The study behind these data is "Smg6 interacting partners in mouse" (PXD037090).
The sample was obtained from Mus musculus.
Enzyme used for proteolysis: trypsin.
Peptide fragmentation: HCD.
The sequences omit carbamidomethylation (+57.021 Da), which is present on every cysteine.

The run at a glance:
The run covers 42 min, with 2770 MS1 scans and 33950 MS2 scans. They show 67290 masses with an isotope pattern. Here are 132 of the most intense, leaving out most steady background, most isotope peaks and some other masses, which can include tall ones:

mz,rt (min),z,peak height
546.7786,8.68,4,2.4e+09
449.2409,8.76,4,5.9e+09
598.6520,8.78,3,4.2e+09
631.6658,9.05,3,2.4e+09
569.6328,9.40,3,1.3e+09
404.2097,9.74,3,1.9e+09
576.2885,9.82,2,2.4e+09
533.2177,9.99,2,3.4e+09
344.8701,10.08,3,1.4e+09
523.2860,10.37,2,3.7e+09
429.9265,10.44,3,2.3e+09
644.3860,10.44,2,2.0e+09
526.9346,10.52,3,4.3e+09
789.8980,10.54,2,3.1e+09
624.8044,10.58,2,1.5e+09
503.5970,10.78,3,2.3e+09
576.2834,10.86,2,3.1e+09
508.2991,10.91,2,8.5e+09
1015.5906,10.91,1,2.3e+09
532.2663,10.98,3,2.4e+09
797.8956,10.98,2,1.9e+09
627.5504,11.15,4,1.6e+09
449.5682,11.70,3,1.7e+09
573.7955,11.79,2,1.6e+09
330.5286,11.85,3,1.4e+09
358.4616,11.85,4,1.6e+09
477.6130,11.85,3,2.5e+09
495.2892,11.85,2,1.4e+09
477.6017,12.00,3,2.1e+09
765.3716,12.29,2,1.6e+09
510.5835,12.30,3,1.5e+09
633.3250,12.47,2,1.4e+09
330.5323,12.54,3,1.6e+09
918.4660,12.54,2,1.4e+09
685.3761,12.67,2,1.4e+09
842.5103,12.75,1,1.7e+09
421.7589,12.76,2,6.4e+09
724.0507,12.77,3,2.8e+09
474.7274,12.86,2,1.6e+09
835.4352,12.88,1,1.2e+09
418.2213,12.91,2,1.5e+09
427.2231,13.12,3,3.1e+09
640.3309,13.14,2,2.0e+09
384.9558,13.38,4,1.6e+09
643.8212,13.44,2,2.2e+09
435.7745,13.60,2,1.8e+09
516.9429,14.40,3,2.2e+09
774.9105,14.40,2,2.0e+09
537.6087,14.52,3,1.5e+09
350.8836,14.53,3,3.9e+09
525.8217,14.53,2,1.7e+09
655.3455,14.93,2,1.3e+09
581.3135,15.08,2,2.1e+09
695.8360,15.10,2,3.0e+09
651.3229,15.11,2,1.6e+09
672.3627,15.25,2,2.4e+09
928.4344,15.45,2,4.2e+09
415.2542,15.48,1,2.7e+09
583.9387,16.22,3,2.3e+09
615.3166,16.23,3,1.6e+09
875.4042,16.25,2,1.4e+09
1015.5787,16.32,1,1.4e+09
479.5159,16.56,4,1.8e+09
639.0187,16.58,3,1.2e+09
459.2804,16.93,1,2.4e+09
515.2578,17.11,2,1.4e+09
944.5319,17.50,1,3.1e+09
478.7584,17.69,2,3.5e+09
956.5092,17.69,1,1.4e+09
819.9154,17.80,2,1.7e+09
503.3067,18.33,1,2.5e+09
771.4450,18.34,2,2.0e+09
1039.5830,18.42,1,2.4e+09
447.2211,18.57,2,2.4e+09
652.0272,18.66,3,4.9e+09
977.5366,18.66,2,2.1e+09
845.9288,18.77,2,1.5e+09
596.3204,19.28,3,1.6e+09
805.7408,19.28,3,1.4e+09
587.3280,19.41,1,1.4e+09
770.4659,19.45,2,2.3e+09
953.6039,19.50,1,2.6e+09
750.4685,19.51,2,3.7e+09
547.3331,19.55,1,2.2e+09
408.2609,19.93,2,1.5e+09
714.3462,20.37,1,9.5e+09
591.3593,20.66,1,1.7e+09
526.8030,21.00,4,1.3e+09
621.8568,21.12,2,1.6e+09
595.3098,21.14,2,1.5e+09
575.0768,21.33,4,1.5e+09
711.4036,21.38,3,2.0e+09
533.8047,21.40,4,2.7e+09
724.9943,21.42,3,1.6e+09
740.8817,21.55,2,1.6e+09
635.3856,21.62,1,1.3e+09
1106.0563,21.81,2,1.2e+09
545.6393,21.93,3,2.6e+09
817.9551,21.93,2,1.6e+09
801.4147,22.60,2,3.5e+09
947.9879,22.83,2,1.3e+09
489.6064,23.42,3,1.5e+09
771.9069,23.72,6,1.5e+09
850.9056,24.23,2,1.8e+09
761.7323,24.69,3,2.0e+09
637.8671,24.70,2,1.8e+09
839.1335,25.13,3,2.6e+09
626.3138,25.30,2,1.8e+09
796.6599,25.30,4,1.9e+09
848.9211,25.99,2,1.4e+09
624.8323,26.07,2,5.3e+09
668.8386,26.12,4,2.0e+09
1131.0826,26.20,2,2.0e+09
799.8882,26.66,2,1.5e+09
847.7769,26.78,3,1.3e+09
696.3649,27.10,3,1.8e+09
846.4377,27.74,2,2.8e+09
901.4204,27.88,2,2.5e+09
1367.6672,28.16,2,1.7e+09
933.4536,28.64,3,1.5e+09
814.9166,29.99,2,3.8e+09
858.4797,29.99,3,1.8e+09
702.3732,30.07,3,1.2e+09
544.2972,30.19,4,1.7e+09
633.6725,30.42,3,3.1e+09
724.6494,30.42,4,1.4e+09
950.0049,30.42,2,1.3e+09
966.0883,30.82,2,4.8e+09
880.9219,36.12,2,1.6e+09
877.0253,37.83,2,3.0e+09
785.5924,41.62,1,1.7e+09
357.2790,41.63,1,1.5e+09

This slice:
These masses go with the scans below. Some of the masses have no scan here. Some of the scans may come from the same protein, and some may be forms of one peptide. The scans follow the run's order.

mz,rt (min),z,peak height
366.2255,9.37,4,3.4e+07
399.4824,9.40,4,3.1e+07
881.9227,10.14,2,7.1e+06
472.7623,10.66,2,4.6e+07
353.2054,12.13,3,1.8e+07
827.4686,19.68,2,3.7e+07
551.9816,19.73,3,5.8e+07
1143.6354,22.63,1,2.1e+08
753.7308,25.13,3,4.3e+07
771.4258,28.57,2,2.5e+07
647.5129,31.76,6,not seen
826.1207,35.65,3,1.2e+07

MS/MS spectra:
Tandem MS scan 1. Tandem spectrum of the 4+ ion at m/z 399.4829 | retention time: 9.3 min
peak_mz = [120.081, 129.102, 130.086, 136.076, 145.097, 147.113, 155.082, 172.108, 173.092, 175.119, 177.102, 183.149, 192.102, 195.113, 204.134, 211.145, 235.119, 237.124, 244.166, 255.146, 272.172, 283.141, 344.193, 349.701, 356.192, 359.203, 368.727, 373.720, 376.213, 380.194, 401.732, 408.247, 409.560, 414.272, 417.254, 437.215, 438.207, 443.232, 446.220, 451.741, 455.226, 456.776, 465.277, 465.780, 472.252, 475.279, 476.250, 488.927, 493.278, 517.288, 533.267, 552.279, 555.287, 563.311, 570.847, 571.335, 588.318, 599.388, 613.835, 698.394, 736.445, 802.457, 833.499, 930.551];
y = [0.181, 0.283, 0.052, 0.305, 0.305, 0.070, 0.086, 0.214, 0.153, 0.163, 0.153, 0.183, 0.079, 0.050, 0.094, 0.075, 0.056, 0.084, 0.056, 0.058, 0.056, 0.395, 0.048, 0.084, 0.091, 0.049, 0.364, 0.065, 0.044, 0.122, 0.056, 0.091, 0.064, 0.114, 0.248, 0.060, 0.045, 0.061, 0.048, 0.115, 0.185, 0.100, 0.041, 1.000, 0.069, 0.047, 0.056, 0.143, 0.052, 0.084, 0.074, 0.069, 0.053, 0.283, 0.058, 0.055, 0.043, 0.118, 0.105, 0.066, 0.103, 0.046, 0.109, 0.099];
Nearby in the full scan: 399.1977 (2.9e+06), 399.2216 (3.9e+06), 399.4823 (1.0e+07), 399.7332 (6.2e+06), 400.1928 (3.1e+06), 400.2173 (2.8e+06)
Assigned peaks: 129.10 [y1-18], 130.09 [y1-17], 145.10 [a2], 147.11 [y1], 155.08 [b2-18], 173.09 [b2], 183.15 [int PL-28], 195.11 [int PP], 204.13 [y2], 211.15 [int PL], 235.12 [int PH], 283.14 [int PGQ], 368.73 [y7^2+], 380.19 [int PGQP], 414.27 [y4], 417.25 [y8^2+], 437.22 [b5-18], 455.23 [b5], 465.78 [y9^2+], 493.28 [int PGQPL], 517.29 [int PPHGK], 552.28 [b6], 570.85 [y11^2+], 599.39 [y6], 736.45 [y7], 833.50 [y8], 930.55 [y9]
Leading candidate: TAPGQPLPPHGKPLGK [firm, 99%]

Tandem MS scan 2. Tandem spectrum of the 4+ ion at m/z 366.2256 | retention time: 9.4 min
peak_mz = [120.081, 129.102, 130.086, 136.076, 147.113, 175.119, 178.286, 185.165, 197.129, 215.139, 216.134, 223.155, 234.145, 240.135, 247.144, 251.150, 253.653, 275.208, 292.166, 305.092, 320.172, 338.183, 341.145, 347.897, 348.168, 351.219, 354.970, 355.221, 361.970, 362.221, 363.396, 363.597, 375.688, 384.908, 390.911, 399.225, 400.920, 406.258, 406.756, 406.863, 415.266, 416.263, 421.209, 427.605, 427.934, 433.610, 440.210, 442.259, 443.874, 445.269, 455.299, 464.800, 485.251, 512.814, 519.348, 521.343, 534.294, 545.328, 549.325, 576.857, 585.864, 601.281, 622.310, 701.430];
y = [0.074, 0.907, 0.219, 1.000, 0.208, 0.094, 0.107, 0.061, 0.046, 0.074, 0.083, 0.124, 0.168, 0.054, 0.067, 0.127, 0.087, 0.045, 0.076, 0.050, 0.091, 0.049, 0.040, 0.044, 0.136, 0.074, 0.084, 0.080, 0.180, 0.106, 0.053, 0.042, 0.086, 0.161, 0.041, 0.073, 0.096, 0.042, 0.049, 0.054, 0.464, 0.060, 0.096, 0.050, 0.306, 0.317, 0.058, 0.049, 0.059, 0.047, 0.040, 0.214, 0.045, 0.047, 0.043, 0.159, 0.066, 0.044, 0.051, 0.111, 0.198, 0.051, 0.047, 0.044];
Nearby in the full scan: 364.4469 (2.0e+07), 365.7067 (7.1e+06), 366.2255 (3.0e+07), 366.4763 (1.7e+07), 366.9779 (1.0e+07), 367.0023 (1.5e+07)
Assigned peaks: 129.10 [y1-18], 130.09 [y1-17], 136.08 [imm(Y)], 147.11 [y1], 197.13 [int TI-18], 215.14 [int TI], 216.13 [y2-18], 234.15 [y2], 292.17 [b2], 347.90 [y9^3+], 351.22 [y6^2+], 361.97 [prec-17^4+], 362.22 [prec-17^4+ iso1], 390.91 [y10^3+], 399.23 [int PTIS], 406.26 [y7-18^2+], 406.76 [y7-17^2+], 415.27 [y7^2+], 421.21 [b3], 433.61 [y11^3+], 464.80 [y8^2+], 521.34 [y9^2+], 534.29 [b4], 545.33 [y5], 549.33 [b9-18^2+], 576.86 [y10-18^2+], 585.86 [y10^2+], 701.43 [y6]
Leading candidate: YKELVKRPTISK [firm, 99%]

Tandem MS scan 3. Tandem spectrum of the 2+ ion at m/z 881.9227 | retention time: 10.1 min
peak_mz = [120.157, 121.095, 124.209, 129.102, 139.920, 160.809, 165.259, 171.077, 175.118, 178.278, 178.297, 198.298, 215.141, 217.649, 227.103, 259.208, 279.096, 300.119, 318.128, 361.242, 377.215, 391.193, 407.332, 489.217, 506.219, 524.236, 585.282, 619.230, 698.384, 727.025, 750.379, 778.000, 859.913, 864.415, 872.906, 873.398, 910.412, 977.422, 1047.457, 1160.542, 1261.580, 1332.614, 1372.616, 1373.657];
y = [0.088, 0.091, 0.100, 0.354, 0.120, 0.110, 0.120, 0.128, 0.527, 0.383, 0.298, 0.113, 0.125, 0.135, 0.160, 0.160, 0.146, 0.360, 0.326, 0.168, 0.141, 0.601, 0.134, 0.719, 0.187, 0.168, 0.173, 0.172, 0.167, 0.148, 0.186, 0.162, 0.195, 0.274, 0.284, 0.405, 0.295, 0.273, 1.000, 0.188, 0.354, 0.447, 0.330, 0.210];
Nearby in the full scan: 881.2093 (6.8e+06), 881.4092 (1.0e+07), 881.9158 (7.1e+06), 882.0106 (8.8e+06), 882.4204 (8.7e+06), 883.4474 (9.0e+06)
Assigned peaks: 171.08 [b2-18], 175.12 [y1], 300.12 [b3-18], 318.13 [b3], 524.24 [y9^2+], 585.28 [b6-18], 698.38 [b7-18], 750.38 [y7], 872.91 [prec-18^2+], 873.40 [prec-17^2+], 910.41 [y8], 1047.46 [y9], 1160.54 [y10], 1261.58 [y11], 1332.61 [y12]
Leading candidate: STEIATIHCSAQTTSR [firm, 99%]

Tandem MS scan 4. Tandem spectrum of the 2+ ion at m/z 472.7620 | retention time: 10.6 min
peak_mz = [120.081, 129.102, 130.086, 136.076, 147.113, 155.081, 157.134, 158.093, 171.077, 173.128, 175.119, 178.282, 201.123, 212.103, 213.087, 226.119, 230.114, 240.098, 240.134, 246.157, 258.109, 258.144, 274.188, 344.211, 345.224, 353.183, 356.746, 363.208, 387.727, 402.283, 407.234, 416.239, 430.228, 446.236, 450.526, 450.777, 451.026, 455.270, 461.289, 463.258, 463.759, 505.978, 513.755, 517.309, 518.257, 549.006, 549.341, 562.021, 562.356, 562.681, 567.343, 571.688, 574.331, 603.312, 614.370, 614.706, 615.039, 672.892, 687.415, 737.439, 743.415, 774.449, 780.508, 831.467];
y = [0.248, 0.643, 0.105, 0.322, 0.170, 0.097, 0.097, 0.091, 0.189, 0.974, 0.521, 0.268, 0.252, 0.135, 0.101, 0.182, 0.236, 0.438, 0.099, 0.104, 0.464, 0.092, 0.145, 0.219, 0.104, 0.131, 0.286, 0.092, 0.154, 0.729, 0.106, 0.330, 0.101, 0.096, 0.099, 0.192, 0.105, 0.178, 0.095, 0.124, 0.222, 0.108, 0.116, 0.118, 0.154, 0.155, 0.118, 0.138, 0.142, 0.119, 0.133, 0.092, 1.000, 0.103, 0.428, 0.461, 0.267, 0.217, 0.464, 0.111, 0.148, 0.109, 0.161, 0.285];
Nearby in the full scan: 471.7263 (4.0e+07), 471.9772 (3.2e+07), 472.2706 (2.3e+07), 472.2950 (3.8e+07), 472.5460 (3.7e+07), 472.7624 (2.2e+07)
Assigned peaks: 129.10 [y1-18], 130.09 [y1-17], 147.11 [y1], 171.08 [b2], 230.11 [a3], 240.10 [b3-18], 240.13 [int GSL-18], 258.11 [b3], 258.14 [int GSL], 344.21 [y6^2+], 353.18 [b4-18], 387.73 [y7^2+], 402.28 [y3], 407.23 [y8-18^2+], 416.24 [y8^2+], 463.76 [prec-18^2+], 517.31 [y4], 574.33 [y5], 687.42 [y6], 774.45 [y7], 831.47 [y8]
Leading candidate: [Acetyl]-AGSLGDVRK [firm, 99%]

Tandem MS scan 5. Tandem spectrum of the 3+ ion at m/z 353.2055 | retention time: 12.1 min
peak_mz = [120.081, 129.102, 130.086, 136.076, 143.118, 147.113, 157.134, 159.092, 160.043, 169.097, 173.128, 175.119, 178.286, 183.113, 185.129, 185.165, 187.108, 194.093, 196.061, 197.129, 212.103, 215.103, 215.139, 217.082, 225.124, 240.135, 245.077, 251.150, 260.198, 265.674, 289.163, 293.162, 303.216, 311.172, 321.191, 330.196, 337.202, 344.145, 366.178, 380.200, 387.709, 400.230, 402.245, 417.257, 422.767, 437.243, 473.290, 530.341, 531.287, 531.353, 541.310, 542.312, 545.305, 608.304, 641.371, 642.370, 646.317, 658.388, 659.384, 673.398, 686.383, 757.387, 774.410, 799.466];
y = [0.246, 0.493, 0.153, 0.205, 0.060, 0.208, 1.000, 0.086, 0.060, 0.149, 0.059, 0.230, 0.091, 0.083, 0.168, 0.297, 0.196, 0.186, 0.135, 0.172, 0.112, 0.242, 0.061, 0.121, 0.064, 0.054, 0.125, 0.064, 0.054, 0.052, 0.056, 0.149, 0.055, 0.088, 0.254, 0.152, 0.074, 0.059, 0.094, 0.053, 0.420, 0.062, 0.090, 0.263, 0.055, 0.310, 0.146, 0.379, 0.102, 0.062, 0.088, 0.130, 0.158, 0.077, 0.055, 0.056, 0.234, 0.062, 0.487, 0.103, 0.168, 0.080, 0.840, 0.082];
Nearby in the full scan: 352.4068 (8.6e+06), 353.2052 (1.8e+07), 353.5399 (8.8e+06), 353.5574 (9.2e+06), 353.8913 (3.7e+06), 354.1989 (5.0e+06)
Assigned peaks: 129.10 [y1-18], 130.09 [y1-17], 147.11 [y1], 157.13 [a2], 185.13 [b2], 187.11 [int VD-28], 215.10 [int VD], 217.08 [int DE-28], 245.08 [int DE], 265.67 [y4^2+], 303.22 [y2], 321.19 [y5-18^2+], 330.20 [y5^2+], 344.15 [int VDE], 387.71 [y6^2+], 400.23 [y3-17], 417.26 [y3], 437.24 [y7^2+], 530.34 [y4], 641.37 [y5-18], 659.38 [y5], 757.39 [y6-17], 774.41 [y6]
Leading candidate: ALVDELNRK [firm, 99%]

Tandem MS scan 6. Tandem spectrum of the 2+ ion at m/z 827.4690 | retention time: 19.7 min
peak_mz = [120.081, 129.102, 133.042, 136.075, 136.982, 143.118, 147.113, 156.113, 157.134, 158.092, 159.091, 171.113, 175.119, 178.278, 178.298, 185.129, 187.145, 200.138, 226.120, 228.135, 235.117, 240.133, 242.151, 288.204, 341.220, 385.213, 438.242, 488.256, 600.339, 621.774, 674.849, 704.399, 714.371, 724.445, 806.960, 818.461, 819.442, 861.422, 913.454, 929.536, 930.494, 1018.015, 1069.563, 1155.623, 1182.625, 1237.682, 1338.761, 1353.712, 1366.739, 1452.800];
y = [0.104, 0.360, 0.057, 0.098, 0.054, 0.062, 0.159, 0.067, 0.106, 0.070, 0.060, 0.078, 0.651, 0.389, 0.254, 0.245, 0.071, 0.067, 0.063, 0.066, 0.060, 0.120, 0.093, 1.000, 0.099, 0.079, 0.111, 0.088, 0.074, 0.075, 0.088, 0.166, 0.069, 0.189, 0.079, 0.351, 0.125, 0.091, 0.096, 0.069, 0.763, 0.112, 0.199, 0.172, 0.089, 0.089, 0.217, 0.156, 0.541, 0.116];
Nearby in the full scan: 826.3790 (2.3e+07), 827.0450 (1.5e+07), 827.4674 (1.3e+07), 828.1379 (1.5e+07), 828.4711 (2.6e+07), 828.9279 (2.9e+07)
Assigned peaks: 143.12 [int AV-28], 157.13 [a2], 158.09 [y1-17], 171.11 [int AV], 175.12 [y1], 185.13 [b2], 200.14 [int NI-28], 228.14 [int NI], 288.20 [y2], 341.22 [b4], 438.24 [b5-17], 600.34 [y10^2+], 704.40 [y6], 724.45 [b7], 818.46 [prec-18^2+], 913.45 [y8-17], 930.49 [y8], 1069.56 [y9-17], 1182.63 [y10-17], 1237.68 [b12], 1353.71 [y12-17], 1366.74 [b13], 1452.80 [y13-17]
Leading candidate: LAVGNIRPESLSEIR [firm, 99%]

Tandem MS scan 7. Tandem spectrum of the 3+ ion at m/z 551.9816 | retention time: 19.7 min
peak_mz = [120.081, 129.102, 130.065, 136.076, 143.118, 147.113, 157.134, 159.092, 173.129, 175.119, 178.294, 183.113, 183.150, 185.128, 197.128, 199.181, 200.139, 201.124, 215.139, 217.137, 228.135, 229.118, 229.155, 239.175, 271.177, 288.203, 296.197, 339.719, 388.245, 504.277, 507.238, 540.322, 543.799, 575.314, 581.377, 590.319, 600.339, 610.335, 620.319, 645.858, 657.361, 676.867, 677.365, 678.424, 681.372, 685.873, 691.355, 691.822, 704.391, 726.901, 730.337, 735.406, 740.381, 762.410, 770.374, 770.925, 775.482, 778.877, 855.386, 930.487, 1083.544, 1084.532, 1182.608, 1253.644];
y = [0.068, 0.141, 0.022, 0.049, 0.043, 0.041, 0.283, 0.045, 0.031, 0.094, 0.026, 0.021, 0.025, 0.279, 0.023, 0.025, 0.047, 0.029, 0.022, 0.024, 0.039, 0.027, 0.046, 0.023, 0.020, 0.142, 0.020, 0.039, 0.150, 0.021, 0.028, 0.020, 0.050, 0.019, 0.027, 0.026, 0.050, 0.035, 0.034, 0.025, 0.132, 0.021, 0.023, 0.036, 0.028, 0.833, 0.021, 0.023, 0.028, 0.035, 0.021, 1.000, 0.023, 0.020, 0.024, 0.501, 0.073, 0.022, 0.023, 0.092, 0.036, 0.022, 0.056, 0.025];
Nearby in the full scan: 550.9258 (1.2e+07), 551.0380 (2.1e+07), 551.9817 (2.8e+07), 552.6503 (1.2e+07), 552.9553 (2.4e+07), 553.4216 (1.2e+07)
Same neutral mass as scan 6, in a different charge state and at about the same time. Shared peaks include that scan's b2, y1, y2, y6, y8 and y10^2+.
Assigned peaks: 157.13 [a2], 173.13 [int SL-28], 175.12 [y1], 183.11 [int SL-18], 185.13 [b2], 200.14 [int NI-28], 201.12 [int SL], 228.14 [int NI], 271.18 [y2-17], 288.20 [y2], 504.28 [y4], 543.80 [y9^2+], 600.34 [y10^2+], 657.36 [y11^2+], 676.87 [y12-18^2+], 677.37 [y12-17^2+], 685.87 [y12^2+], 704.39 [y6], 726.90 [y13-17^2+], 735.41 [y13^2+], 762.41 [y14-17^2+], 770.93 [y14^2+], 930.49 [y8]
Leading candidate: LAVGNIRPESLSEIR [firm, 99%]

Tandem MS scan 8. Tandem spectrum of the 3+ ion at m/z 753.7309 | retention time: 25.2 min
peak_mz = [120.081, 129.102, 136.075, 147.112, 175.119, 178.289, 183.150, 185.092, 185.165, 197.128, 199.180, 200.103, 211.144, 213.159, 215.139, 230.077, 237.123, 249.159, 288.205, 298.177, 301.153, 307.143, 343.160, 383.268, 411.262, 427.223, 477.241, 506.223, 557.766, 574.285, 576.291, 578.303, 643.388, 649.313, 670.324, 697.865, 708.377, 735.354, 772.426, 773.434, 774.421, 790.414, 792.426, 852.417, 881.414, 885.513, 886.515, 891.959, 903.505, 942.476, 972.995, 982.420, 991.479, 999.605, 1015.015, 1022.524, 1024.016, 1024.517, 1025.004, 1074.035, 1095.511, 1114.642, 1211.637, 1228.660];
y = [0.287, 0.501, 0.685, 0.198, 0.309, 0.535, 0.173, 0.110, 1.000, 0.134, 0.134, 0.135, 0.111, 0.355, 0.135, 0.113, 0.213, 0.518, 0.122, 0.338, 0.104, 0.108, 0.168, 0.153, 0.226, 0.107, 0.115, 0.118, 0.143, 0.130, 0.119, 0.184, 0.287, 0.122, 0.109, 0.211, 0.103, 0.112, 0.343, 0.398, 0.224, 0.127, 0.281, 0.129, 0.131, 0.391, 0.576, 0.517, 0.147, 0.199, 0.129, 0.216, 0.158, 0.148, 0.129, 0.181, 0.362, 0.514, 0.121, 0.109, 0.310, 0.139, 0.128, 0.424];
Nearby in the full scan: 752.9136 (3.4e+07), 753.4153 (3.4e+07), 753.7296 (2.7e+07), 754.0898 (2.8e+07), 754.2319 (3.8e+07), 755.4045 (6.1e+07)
Assigned peaks: 129.10 [y1-18], 136.08 [imm(Y)], 147.11 [y1], 185.17 [a2], 213.16 [b2], 477.24 [y4], 578.30 [y5], 774.42 [y7-18], 792.43 [y7], 891.96 [b15^2+], 942.48 [y16^2+], 1015.02 [y17-18^2+], 1024.02 [y17^2+], 1024.52 [y17^2+ iso1]
Leading candidate: LVYTPLTDKCYLTLTQAMK [good, 90%]

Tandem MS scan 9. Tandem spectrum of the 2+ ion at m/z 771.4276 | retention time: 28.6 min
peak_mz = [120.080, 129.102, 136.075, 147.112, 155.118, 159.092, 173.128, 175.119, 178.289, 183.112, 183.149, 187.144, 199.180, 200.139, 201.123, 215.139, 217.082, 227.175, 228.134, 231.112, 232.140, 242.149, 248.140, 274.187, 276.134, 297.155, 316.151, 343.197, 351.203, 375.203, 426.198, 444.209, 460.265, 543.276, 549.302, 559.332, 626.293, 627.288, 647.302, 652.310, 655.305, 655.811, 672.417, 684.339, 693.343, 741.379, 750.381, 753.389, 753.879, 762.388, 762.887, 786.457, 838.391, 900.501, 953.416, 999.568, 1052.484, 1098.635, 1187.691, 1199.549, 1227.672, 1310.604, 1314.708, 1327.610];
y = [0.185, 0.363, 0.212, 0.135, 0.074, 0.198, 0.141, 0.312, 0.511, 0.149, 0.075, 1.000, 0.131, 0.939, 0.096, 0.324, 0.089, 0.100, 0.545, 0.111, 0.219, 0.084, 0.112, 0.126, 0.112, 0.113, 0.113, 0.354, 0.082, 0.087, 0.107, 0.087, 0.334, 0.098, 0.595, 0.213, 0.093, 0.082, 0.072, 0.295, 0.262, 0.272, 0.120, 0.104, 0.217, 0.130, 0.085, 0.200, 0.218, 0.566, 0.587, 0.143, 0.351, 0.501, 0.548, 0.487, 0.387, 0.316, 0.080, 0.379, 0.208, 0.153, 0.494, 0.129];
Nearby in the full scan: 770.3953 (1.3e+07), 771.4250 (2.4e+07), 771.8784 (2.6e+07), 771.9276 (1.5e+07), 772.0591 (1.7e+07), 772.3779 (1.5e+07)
Assigned peaks: 159.09 [imm(W)], 175.12 [y1], 200.14 [a2], 228.13 [b2], 274.19 [y2], 297.16 [b3-18], 316.15 [int SEV], 426.20 [b4-18], 444.21 [b4], 460.27 [y3], 543.28 [b5], 559.33 [y4], 672.42 [y5], 786.46 [y6], 900.50 [y7], 999.57 [y8], 1098.64 [y9], 1227.67 [y10], 1314.71 [y11]
Leading candidate: NLSEVVNNIVWVR [firm, 99%]

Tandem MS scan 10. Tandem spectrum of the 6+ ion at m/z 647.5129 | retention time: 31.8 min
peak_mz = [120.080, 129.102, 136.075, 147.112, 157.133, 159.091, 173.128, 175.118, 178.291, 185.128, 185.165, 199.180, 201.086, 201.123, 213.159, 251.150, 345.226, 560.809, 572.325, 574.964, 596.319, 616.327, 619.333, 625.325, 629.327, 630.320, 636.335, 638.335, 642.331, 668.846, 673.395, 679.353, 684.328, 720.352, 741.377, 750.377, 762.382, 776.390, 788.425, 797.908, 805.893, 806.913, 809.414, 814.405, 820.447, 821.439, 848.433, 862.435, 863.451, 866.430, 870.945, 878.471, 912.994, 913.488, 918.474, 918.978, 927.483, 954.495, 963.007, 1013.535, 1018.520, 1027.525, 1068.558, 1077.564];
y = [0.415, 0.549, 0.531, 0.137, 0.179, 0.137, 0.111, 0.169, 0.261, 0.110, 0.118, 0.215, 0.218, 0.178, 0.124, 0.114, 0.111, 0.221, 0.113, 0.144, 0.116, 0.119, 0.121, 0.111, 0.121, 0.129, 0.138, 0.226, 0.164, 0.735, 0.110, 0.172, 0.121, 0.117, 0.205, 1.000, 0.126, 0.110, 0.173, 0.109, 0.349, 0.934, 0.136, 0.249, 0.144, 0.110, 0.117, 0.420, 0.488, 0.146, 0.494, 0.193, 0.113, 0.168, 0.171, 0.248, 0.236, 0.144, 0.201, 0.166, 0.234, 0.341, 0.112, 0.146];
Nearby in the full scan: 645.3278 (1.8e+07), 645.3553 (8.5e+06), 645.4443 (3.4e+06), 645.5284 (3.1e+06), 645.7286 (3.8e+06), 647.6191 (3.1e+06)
Assigned peaks: 120.08 [imm(F)], 136.08 [imm(Y)], 157.13 [int IA-28], 175.12 [y1], 185.13 [int IA], 185.17 [int VI-28], 201.09 [int AE], 213.16 [int VI], 345.23 [y3], 560.81 [y10^2+], 616.33 [y11-18^2+], 625.33 [y11^2+], 642.33 [b17^3+], 668.85 [y12^2+], 673.40 [y6], 741.38 [y13-18^2+], 750.38 [y13^2+], 788.43 [y7], 797.91 [y14-18^2+], 805.89 [b14-17^2+], 806.91 [y14^2+], 814.41 [b14^2+], 862.44 [b15-17^2+], 863.45 [y15^2+], 870.95 [b15^2+], 912.99 [y16^2+], 918.47 [b16-18^2+], 918.98 [b16-17^2+], 927.48 [b16^2+], 954.50 [b17-17^2+], 963.01 [b17^2+], 1013.54 [b9-17], 1018.52 [b18-18^2+], 1027.53 [b18^2+], 1068.56 [b19-17^2+]
Leading candidate: QLFRPVAMSRPDNDLIAEVILYSEGFKDAKELGR isolated at M+2 [good, 90%]

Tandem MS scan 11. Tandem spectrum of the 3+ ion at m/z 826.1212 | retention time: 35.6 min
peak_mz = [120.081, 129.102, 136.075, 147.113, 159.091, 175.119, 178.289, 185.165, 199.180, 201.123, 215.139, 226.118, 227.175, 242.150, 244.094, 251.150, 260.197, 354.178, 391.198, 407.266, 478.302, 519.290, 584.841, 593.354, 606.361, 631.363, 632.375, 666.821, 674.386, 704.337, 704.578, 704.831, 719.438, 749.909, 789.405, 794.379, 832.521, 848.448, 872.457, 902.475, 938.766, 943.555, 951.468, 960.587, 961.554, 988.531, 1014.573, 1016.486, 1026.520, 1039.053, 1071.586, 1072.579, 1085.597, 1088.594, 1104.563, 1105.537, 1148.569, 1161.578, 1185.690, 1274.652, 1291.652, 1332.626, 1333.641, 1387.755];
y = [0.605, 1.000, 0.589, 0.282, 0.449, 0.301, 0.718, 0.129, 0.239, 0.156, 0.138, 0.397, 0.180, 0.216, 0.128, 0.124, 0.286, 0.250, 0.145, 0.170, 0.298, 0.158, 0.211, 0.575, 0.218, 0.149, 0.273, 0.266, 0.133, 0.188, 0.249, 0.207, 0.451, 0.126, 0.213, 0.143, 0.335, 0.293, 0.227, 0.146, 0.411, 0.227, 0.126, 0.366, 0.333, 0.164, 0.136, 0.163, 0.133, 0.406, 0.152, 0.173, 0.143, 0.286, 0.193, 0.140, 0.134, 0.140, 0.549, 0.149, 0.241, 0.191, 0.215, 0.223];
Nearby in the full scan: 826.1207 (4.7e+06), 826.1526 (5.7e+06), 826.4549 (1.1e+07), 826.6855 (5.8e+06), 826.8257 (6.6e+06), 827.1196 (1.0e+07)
Assigned peaks: 120.08 [imm(F)], 129.10 [y1-18], 136.08 [imm(Y)], 147.11 [y1], 199.18 [int LL-28], 201.12 [int IS], 226.12 [int PQ], 227.18 [int LL], 242.15 [int IQ], 244.09 [int QD], 260.20 [y2], 354.18 [int PQQ], 391.20 [int NYI], 407.27 [y3], 478.30 [y4], 519.29 [b4], 584.84 [y10-17^2+], 593.35 [y10^2+], 606.36 [y5], 632.38 [b5], 719.44 [y6], 749.91 [y13-17^2+], 832.52 [y7], 848.45 [b7], 943.56 [y8-17], 960.59 [y8], 1071.59 [b9-18], 1072.58 [b9-17], 1185.69 [y10], 1291.65 [b11], 1387.76 [y12]
Leading candidate: LKNYISEIQDSPQQLLQAFLK [firm, 99%]

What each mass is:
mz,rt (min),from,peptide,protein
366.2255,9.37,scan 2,YKELVKRPTISK,Dync2h1
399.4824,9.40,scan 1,TAPGQPLPPHGKPLGK,Dync2h1
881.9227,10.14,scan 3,STEIATIHCSAQTTSR,Dync2h1
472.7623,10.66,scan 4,[Acetyl]-AGSLGDVRK,Dync2h1
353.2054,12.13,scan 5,ALVDELNRK,Dync2h1
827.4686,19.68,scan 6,LAVGNIRPESLSEIR,Dync2h1
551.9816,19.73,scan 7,LAVGNIRPESLSEIR,Dync2h1
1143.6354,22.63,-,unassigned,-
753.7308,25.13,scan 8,LVYTPLTDKCYLTLTQAMK,Dync2h1
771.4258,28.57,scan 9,NLSEVVNNIVWVR,Dync2h1
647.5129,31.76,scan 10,QLFRPVAMSRPDNDLIAEVILYSEGFKDAKELGR isolated at M+2,Dync2h1
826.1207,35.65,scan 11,LKNYISEIQDSPQQLLQAFLK,Dync2h1

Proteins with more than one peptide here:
- Scans 1, 2, 3, 4, 5, 6, 7, 8, 9, 10 and 11: 10 peptides of Cytoplasmic dynein 2 heavy chain 1 (Dync2h1, Q45VK7). These scans cover residues 2-10, 403-435, 478-490, 1662-1680, 1810-1843, 2310-2325, 2586-2601, 2908-2916 and 2989-3003 of its 4306 residues.